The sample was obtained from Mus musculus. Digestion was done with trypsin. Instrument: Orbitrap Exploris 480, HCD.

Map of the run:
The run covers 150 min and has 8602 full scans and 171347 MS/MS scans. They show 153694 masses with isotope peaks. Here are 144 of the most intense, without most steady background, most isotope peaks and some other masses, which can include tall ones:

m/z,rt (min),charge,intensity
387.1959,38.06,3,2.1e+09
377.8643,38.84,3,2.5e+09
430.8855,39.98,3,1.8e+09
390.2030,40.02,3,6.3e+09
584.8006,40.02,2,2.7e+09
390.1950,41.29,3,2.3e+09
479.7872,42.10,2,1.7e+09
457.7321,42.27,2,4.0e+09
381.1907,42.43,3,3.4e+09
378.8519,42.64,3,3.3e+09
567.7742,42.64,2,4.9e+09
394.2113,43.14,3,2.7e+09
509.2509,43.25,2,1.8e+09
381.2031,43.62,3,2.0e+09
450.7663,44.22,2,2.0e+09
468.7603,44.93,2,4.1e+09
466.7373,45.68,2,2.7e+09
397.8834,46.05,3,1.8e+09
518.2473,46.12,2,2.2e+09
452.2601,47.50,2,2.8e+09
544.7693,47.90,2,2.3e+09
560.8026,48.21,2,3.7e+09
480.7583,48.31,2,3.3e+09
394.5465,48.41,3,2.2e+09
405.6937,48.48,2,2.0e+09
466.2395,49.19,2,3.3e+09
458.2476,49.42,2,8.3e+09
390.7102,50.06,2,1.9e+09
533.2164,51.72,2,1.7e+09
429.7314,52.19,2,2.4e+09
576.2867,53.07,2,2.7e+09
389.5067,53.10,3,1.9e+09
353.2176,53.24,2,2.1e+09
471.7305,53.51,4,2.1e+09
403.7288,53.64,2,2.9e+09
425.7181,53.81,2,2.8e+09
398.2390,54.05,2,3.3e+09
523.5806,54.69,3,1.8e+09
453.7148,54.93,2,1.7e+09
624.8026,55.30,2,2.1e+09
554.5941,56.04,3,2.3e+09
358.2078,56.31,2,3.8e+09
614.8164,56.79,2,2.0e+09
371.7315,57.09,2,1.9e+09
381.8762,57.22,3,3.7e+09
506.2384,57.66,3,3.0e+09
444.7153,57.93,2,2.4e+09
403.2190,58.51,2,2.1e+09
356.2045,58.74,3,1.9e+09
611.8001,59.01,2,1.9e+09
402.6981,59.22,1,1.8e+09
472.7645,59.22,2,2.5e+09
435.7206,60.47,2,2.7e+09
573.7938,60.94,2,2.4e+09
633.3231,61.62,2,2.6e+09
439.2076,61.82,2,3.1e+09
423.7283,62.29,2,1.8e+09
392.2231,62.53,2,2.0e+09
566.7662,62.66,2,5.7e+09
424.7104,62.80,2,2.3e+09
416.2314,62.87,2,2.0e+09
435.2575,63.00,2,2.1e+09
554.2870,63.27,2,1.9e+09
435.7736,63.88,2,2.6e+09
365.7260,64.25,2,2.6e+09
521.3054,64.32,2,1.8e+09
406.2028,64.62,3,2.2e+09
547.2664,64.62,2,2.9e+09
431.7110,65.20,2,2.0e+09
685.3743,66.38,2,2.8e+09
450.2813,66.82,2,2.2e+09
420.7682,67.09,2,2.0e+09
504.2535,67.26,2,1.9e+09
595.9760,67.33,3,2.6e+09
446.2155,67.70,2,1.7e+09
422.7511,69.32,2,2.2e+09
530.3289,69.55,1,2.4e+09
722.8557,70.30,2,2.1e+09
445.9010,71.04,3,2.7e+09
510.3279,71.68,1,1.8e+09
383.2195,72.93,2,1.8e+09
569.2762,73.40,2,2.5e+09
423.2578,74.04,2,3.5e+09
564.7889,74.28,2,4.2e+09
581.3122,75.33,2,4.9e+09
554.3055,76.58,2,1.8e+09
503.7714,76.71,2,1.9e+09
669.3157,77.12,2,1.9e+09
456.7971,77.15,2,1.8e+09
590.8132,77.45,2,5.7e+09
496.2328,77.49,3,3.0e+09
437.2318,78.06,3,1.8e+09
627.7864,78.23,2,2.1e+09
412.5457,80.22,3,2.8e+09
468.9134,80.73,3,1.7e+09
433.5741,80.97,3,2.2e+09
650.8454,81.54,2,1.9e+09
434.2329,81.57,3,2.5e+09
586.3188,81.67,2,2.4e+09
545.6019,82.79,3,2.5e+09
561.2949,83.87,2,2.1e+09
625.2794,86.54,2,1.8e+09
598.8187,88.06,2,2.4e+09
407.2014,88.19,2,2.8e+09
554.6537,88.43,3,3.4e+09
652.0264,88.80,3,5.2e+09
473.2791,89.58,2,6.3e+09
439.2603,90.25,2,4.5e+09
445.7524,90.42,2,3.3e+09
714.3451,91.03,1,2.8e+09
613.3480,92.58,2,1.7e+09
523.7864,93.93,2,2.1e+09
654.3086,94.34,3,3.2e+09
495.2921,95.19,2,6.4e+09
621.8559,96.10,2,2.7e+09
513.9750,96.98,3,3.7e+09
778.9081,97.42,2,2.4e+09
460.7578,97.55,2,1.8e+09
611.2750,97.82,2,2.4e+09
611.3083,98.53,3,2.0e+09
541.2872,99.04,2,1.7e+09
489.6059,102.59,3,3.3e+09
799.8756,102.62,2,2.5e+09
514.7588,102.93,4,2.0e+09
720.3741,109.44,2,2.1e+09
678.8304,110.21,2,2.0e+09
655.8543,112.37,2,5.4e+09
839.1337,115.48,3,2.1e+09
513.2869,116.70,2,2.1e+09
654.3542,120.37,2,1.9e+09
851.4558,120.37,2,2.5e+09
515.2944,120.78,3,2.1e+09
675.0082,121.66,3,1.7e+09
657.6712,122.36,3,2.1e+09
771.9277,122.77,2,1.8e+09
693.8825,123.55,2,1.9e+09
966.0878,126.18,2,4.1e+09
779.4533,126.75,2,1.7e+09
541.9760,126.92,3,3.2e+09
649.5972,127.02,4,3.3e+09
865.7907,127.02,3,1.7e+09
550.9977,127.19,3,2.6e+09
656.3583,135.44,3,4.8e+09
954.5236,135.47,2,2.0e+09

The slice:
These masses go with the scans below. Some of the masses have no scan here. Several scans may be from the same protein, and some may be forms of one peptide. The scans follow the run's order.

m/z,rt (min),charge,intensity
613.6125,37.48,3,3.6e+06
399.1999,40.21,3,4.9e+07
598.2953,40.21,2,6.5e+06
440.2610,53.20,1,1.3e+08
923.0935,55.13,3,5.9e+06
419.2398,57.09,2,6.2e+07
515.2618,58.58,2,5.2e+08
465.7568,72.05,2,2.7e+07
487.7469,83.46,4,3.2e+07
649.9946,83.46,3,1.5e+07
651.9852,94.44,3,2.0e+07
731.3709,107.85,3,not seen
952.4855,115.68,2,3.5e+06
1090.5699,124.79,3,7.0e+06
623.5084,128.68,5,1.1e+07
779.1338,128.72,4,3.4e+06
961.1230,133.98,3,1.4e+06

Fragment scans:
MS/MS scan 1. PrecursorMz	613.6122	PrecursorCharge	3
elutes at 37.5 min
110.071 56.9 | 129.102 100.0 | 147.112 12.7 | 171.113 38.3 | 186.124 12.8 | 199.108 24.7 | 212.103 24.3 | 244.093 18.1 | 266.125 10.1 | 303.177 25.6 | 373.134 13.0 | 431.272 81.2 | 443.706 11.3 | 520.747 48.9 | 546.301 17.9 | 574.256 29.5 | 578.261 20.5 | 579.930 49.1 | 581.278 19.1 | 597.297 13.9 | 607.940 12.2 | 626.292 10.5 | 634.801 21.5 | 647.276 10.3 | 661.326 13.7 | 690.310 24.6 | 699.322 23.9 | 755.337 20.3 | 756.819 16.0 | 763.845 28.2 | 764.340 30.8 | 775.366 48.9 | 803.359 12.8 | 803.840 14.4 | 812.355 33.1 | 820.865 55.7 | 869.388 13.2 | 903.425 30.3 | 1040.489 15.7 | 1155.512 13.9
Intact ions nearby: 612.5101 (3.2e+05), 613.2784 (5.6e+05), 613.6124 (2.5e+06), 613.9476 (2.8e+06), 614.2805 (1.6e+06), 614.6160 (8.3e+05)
Plausible peptides:
  TPNEEIDHQNDDQRK (0.99)
Labelled peaks:
| m/z | ion |
|---|---|
| 110.071 | imm. H |
| 129.102 | y1-H2O |
| 147.112 | y1 |
| 171.113 | a2 |
| 199.108 | b2 |
| 212.103 | internal-PN |
| 244.093 | internal-NE |
| 266.125 | internal-HQ |
| 373.134 | internal-NEE |
| 431.272 | y3 |
| 443.706 | y7-NH3²⁺ |
| 520.747 | y8²⁺ |
| 546.301 | y4 |
| 578.261 | y9²⁺ |
| 579.930 | y14³⁺ |
| 607.940 | parent-NH3³⁺ |
| 626.292 | y10-NH3²⁺ |
| 634.801 | y10²⁺ |
| 647.276 | b11²⁺ |
| 661.326 | y5 |
| 690.310 | y11-H2O²⁺ |
| 699.322 | y11²⁺ |
| 755.337 | y12-NH3²⁺ |
| 763.845 | y12²⁺ |
| 764.340 | y12²⁺+i |
| 775.366 | y6 |
| 812.355 | y13-NH3²⁺ |
| 820.865 | y13²⁺ |
| 869.388 | y14²⁺ |
| 903.425 | y7 |
| 1040.489 | y8 |
| 1155.512 | y9 |

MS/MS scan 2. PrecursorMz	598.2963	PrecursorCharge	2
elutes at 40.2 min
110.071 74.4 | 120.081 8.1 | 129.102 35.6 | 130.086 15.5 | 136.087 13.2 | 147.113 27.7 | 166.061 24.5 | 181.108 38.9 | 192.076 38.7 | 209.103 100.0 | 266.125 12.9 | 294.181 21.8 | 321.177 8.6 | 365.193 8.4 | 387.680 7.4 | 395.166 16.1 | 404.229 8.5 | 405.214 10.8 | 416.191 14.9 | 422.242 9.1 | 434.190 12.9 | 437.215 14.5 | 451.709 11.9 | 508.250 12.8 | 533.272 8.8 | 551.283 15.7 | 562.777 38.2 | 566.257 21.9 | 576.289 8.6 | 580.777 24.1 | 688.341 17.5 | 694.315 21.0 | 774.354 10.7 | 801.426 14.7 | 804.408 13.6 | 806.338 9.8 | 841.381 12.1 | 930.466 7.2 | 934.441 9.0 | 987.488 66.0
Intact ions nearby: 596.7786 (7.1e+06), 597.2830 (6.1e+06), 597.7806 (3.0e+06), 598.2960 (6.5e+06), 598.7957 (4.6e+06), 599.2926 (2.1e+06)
Plausible peptides:
  AHGELHEQFK (0.99)
Labelled peaks:
| m/z | ion |
|---|---|
| 110.071 | imm. H |
| 120.081 | imm. F |
| 129.102 | y1-H2O |
| 130.086 | y1-NH3 |
| 147.113 | y1 |
| 181.108 | a2 |
| 209.103 | b2 |
| 266.125 | b3 |
| 294.181 | y2 |
| 387.680 | b7²⁺ |
| 395.166 | b4 |
| 404.229 | y3-H2O |
| 405.214 | y3-NH3 |
| 422.242 | y3 |
| 437.215 | internal-HGEL |
| 451.709 | b8²⁺ |
| 508.250 | b5 |
| 533.272 | y4-H2O |
| 551.283 | y4 |
| 562.777 | y9²⁺ |
| 688.341 | y5 |
| 774.354 | b7 |
| 801.426 | y6 |
| 930.466 | y7 |
| 987.488 | y8 |

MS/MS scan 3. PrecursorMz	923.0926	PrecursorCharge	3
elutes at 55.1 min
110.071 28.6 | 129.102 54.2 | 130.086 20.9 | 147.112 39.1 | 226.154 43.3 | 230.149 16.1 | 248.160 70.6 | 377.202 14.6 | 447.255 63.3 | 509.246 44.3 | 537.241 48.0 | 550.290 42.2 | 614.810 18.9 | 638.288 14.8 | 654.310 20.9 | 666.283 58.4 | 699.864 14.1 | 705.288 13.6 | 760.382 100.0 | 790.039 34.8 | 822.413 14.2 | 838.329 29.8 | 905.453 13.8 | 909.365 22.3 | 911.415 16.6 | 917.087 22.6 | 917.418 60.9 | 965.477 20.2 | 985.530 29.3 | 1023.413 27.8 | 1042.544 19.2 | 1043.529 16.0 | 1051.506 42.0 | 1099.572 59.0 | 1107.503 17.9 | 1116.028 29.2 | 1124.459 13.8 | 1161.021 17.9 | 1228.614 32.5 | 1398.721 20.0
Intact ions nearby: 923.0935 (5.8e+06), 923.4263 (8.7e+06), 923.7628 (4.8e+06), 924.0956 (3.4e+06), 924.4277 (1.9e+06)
Plausible peptides:
  GDLNHEGDANTSGTGLEGGPKPTDAQTK (0.99)
Labelled peaks:
| m/z | ion |
|---|---|
| 110.071 | imm. H |
| 129.102 | y1-H2O |
| 130.086 | y1-NH3 |
| 147.112 | y1 |
| 226.154 | internal-PK |
| 230.149 | y2-H2O |
| 248.160 | y2 |
| 447.255 | y4 |
| 509.246 | a5 |
| 537.241 | b5 |
| 550.290 | y11²⁺ |
| 614.810 | y12²⁺ |
| 638.288 | a6 |
| 666.283 | b6 |
| 699.864 | y14²⁺ |
| 705.288 | b7-H2O |
| 760.382 | y7 |
| 822.413 | y17²⁺ |
| 838.329 | b8 |
| 909.365 | b9 |
| 917.087 | parent-H2O³⁺ |
| 917.418 | parent-NH3³⁺ |
| 965.477 | y20²⁺ |
| 985.530 | y9 |
| 1023.413 | b10 |
| 1042.544 | y10 |
| 1051.506 | y22²⁺ |
| 1099.572 | y11 |
| 1107.503 | y23-NH3²⁺ |
| 1116.028 | y23²⁺ |
| 1124.459 | b11 |
| 1161.021 | b24²⁺ |
| 1228.614 | y12 |
| 1398.721 | y14 |

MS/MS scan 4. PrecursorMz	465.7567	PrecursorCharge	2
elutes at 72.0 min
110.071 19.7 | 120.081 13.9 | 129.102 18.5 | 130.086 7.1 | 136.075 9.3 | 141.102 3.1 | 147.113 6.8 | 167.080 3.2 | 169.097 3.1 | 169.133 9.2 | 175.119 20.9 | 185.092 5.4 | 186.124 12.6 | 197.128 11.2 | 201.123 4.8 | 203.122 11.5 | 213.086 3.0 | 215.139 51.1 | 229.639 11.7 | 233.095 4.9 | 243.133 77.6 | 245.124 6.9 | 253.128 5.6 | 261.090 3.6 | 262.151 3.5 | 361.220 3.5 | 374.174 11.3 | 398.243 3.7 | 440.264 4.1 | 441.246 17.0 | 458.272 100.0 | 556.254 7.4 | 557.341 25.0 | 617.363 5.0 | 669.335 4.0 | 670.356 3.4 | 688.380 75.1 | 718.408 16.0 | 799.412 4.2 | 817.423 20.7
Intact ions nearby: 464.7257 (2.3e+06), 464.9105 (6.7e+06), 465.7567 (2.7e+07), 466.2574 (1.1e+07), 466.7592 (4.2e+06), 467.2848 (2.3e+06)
Plausible peptides:
  LEMVPVSR (0.99)
Labelled peaks:
| m/z | ion |
|---|---|
| 169.133 | internal-VP-CO |
| 175.119 | y1 |
| 197.128 | internal-VP |
| 215.139 | a2 |
| 229.639 | y4²⁺ |
| 233.095 | internal-EM-CO |
| 243.133 | b2 |
| 245.124 | y2-NH3 |
| 261.090 | internal-EM |
| 262.151 | y2 |
| 361.220 | y3 |
| 374.174 | b3 |
| 440.264 | y4-H2O |
| 441.246 | y4-NH3 |
| 458.272 | y4 |
| 557.341 | y5 |
| 688.380 | y6 |
| 799.412 | y7-H2O |
| 817.423 | y7 |

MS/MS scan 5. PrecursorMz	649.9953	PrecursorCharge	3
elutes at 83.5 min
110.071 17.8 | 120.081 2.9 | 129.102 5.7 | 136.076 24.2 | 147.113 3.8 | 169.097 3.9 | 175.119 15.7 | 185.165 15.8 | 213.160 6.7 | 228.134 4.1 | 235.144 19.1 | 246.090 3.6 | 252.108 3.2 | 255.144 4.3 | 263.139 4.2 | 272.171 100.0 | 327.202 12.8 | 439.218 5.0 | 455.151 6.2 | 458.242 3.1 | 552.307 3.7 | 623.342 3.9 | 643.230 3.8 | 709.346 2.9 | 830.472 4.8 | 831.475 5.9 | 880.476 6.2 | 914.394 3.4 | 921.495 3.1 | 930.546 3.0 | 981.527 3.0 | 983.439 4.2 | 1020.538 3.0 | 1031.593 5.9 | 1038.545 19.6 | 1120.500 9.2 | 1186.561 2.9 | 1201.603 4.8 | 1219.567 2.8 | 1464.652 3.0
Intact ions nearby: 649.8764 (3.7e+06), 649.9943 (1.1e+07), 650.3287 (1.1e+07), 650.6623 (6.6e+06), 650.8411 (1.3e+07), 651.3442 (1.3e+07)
Plausible peptides:
  VINMVHNLLSTHDSDPR (0.90)
Labelled peaks:
| m/z | ion |
|---|---|
| 110.071 | imm. H |
| 175.119 | y1 |
| 185.165 | a2 |
| 213.160 | b2 |
| 228.134 | internal-IN |
| 246.090 | internal-NM |
| 252.108 | internal-HN |
| 255.144 | y2-NH3 |
| 272.171 | y2 |
| 327.202 | b3 |
| 455.151 | internal-HDSD |
| 458.242 | b4 |
| 552.307 | b10-H2O²⁺ |
| 914.394 | y8 |
| 921.495 | b8 |

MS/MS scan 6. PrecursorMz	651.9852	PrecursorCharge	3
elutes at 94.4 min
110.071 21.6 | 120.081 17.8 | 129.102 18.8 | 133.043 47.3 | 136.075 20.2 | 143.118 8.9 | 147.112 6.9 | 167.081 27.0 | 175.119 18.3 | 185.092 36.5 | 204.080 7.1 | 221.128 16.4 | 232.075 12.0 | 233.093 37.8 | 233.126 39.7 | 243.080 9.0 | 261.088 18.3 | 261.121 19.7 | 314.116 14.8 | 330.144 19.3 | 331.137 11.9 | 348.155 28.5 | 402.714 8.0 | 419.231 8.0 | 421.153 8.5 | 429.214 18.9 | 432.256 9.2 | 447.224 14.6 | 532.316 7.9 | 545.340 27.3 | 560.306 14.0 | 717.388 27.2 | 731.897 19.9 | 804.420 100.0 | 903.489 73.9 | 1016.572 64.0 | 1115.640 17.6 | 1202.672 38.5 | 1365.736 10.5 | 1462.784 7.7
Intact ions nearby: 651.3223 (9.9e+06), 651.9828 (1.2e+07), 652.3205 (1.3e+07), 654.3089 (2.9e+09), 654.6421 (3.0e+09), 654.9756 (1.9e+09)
Plausible peptides:
  EMAC(+57.02)PYSVLVSGDIKER (0.99)
Labelled peaks:
| m/z | ion |
|---|---|
| 133.043 | imm. C(cam) |
| 136.075 | imm. Y |
| 175.119 | y1 |
| 204.080 | internal-AC(+57.02)-CO |
| 232.075 | internal-AC(+57.02) |
| 233.093 | a2 |
| 233.126 | internal-PY-CO |
| 243.080 | b2-H2O |
| 261.088 | b2 |
| 261.121 | internal-PY |
| 314.116 | b3-H2O |
| 330.144 | internal-PYS-H2O |
| 348.155 | internal-PYS |
| 402.714 | y7²⁺ |
| 421.153 | internal-C(+57.02)PY |
| 432.256 | y3 |
| 447.224 | internal-PYSV |
| 545.340 | y4 |
| 560.306 | internal-PYSVL |
| 717.388 | y6 |
| 731.897 | y13²⁺ |
| 804.420 | y7 |
| 903.489 | y8 |
| 1016.572 | y9 |
| 1115.640 | y10 |
| 1202.672 | y11 |
| 1365.736 | y12 |
| 1462.784 | y13 |

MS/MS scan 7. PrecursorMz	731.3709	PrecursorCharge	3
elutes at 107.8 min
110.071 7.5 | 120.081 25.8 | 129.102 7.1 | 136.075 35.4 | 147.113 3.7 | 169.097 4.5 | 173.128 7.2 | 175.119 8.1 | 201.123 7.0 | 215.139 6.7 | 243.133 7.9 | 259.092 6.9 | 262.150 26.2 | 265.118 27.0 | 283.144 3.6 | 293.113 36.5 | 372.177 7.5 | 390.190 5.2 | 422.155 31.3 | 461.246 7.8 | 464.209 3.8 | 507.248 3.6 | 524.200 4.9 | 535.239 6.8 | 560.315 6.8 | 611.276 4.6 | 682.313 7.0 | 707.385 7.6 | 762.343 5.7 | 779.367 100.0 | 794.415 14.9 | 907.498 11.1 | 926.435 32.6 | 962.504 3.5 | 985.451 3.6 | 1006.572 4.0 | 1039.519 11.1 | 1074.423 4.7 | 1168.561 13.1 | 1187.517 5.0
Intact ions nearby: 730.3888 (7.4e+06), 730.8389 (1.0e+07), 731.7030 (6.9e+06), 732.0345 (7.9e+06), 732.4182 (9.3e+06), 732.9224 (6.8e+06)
Plausible peptides:
  FGEDVLEVIKDSNPVDKC(+57.02)K (0.60)
Labelled peaks:
| m/z | ion |
|---|---|
| 120.081 | imm. F |
| 129.102 | y1-H2O |
| 147.113 | y1 |
Apparently also in the isolation window: YEELFPAFSDSR [z=2] - y1 175.119, y2 262.150, b2 293.113, b3 422.155, y4 464.209, b4 535.239, y5 611.276, b5 682.313, y7 779.367, y8 926.435, y9 1039.519, y10 1168.561

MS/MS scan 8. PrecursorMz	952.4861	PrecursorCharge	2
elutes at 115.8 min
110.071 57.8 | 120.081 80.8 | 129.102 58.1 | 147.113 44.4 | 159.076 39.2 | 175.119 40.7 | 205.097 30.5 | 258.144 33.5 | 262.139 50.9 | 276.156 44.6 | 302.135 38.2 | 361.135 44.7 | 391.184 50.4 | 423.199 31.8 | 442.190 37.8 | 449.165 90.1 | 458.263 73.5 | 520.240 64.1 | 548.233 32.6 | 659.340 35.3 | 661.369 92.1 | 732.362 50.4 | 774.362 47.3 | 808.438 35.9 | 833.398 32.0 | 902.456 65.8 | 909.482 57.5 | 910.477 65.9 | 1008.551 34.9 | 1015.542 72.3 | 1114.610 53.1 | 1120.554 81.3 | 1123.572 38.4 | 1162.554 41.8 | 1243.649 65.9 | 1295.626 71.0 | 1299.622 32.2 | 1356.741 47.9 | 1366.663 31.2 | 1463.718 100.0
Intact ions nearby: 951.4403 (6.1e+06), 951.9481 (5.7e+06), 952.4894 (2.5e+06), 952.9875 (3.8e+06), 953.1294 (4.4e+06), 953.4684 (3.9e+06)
Plausible peptides:
  FGEDVLEVIKDSNPVDK (0.99)
Labelled peaks:
| m/z | ion |
|---|---|
| 120.081 | imm. F |
| 129.102 | y1-H2O |
| 147.113 | y1 |
| 205.097 | b2 |
| 262.139 | y2 |
| 449.165 | b4 |
| 458.263 | y4 |
| 520.240 | a5 |
| 548.233 | b5 |
| 659.340 | y6 |
| 774.362 | y7 |
| 902.456 | y8 |
| 1015.542 | y9 |
| 1114.610 | y10 |
| 1243.649 | y11 |
| 1356.741 | y12 |
Apparently also in the isolation window: GTSDVLLQAETLAEEHSELSQQVDEK [z=3] - b2 159.076, y2 276.156, b4 361.135, y3 391.184, y7 833.398, y10 1162.554, y11 1299.622

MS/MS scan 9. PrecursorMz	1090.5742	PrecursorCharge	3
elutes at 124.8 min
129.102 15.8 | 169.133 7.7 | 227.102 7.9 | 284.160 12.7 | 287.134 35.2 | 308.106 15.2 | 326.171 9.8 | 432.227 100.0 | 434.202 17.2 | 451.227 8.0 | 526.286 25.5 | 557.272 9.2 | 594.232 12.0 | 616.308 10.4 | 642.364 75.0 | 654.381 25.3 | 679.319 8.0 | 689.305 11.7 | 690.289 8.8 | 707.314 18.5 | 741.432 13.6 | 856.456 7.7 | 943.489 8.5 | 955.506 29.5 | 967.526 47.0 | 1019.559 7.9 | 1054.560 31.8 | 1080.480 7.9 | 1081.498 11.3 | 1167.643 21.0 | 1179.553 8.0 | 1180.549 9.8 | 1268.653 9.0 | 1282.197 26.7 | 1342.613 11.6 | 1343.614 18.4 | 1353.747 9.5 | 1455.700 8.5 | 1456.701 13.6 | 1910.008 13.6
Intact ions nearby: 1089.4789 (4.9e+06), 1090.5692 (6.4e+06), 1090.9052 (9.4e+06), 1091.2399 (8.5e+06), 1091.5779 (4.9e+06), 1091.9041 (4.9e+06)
Plausible peptides:
  TGQFC(+57.02)LPVSLEKPPQAYSVLSPEVPLPGMK (0.90)
Labelled peaks:
| m/z | ion |
|---|---|
| 129.102 | y1-H2O |
| 227.102 | internal-PE |
| 284.160 | internal-PVS |
| 287.134 | b3 |
| 308.106 | internal-FC(+57.02) |
| 326.171 | internal-PEV |
| 432.227 | y4 |
| 434.202 | b4 |
| 526.286 | internal-PVSLE |
| 557.272 | internal-PPQAY |
| 594.232 | b5 |
| 642.364 | y6 |
| 654.381 | internal-PVSLEK |
| 679.319 | a6 |
| 689.305 | b6-H2O |
| 690.289 | b6-NH3 |
| 707.314 | b6 |
| 741.432 | y7 |
| 955.506 | y18²⁺ |
| 967.526 | y9 |
| 1019.559 | y19²⁺ |
| 1054.560 | y10 |
| 1167.643 | y11 |
| 1282.197 | y24²⁺ |
| 1353.747 | y13 |
| 1910.008 | y18 |

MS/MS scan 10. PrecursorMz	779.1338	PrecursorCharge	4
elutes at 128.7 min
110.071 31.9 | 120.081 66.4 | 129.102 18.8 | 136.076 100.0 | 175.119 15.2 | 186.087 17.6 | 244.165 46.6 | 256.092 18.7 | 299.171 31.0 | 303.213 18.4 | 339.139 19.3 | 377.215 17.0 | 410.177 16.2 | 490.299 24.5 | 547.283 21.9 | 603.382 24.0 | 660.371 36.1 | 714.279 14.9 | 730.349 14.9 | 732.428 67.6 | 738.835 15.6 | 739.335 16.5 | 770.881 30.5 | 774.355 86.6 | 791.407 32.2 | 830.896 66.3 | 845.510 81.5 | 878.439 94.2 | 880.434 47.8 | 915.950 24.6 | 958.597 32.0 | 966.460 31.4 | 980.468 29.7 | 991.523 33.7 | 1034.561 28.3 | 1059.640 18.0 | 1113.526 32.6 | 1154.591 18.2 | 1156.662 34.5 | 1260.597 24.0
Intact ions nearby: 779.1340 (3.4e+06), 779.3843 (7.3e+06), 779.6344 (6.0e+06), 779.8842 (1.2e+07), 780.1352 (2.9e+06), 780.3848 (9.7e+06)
Plausible peptides:
  SNHAEAAQC(+57.02)LVHSAALVAEYLSMLEDRK (0.99)
Labelled peaks:
| m/z | ion |
|---|---|
| 110.071 | imm. H |
| 129.102 | y1-H2O |
| 136.076 | imm. Y |
| 303.213 | y2 |
| 339.139 | b3 |
| 410.177 | b4 |
| 547.283 | y4 |
| 660.371 | y5 |
| 738.835 | b14²⁺ |
| 739.335 | b14²⁺+i |
| 774.355 | b15²⁺ |
| 791.407 | y6 |
| 830.896 | b16²⁺ |
| 878.439 | y7 |
| 880.434 | b17²⁺ |
| 915.950 | b18²⁺ |
| 980.468 | b19²⁺ |
| 991.523 | y8 |
| 1154.591 | y9 |

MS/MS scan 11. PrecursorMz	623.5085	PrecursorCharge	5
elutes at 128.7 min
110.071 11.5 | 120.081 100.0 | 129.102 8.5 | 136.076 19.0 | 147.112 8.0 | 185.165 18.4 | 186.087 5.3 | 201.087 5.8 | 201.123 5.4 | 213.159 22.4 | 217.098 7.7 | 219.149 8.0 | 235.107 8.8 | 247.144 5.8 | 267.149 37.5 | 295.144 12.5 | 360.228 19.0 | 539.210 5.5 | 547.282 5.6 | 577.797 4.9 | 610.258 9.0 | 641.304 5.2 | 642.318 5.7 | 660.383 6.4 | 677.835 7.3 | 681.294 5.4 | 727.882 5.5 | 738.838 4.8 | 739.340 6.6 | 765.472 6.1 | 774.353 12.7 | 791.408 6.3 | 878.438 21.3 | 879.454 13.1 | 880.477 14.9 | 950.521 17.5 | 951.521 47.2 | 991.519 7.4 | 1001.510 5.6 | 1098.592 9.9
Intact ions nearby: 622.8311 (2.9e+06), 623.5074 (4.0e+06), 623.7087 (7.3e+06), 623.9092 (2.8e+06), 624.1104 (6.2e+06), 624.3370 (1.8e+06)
The same neutral mass as scan 10, in a different charge state and at about the same time. Recurring here: that scan's b14²⁺, b15²⁺, y4, y6, y7 and y8.
Plausible peptides:
  SNHAEAAQC(+57.02)LVHSAALVAEYLSMLEDRK (0.90)
Labelled peaks:
| m/z | ion |
|---|---|
| 110.071 | imm. H |
| 129.102 | y1-H2O |
| 136.076 | imm. Y |
| 147.112 | y1 |
| 547.282 | y4 |
| 577.797 | y9²⁺ |
| 610.258 | b6 |
| 642.318 | y10²⁺ |
| 677.835 | y11²⁺ |
| 681.294 | b7 |
| 738.838 | b14²⁺ |
| 739.340 | b14²⁺+i |
| 774.353 | b15²⁺ |
| 791.408 | y6 |
| 878.438 | y7 |
| 991.519 | y8 |

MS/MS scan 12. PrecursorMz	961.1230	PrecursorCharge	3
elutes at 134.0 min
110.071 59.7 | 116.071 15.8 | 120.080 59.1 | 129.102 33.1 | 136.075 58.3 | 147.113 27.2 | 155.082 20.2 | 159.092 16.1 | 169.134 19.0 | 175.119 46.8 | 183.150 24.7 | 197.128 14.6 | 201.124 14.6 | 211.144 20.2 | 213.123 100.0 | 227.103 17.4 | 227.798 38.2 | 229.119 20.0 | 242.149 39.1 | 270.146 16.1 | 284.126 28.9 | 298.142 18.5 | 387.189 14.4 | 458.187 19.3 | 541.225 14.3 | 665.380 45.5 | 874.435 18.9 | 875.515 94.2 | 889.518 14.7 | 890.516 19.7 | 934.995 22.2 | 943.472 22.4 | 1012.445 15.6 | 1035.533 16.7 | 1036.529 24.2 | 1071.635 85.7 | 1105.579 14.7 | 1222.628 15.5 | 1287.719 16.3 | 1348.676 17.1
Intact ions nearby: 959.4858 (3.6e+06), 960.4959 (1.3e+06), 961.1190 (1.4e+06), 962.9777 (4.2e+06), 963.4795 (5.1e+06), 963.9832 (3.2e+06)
Plausible peptides:
  DSLADMSEELC(+57.02)PSSADTPVPLPFFVR at M+1 (0.60)
Labelled peaks:
| m/z | ion |
|---|---|
| 120.080 | imm. F |
| 175.119 | y1 |
| 298.142 | b3-H2O |
| 387.189 | b4 |
| 458.187 | internal-PSSAD |
| 665.380 | y5 |
| 875.515 | y7 |
| 943.472 | y17-NH3²⁺ |
| 1071.635 | y9 |
| 1287.719 | y11 |

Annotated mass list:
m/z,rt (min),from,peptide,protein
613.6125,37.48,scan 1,TPNEEIDHQNDDQRK,Dock7
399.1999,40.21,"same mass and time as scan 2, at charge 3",AHGELHEQFK,Dock7
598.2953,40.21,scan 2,AHGELHEQFK,Dock7
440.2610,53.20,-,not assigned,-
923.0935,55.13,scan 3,GDLNHEGDANTSGTGLEGGPKPTDAQTK,Aspscr1
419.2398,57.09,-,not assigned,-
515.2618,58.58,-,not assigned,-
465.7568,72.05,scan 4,LEMVPVSR,Aspscr1
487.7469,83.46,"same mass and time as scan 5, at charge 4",VINMVHNLLSTHDSDPR,Dock7
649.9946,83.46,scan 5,VINMVHNLLSTHDSDPR,Dock7
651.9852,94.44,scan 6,EMAC(+57.02)PYSVLVSGDIKER,Fam98b
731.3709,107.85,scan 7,FGEDVLEVIKDSNPVDKC(+57.02)K (uncertain),"Dock7, if the peptide is right"
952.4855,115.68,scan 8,FGEDVLEVIKDSNPVDK,Dock7
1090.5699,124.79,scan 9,TGQFC(+57.02)LPVSLEKPPQAYSVLSPEVPLPGMK,Dock7
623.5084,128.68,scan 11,SNHAEAAQC(+57.02)LVHSAALVAEYLSMLEDRK,Dock7
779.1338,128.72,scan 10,SNHAEAAQC(+57.02)LVHSAALVAEYLSMLEDRK,Dock7
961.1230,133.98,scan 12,DSLADMSEELC(+57.02)PSSADTPVPLPFFVR at M+1 (uncertain),"Hectd3, if the peptide is right"

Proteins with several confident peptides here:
- Scans 1, 2, 5, 8, 9, 10 and 11: 6 peptides of Dedicator of cytokinesis protein 7 (Dock7, Q8R1A4). These scans cover residues 214-228, 682-711, 1211-1227, 1692-1719, 1875-1891 and 1943-1952 of its 2130 residues. Scan 7 may belong here too.
- Scans 3 and 4: 2 peptides of Tether containing UBX domain for GLUT4 (Aspscr1, Q8VBT9). These scans cover residues 76-83 and 219-246 of its 550 residues.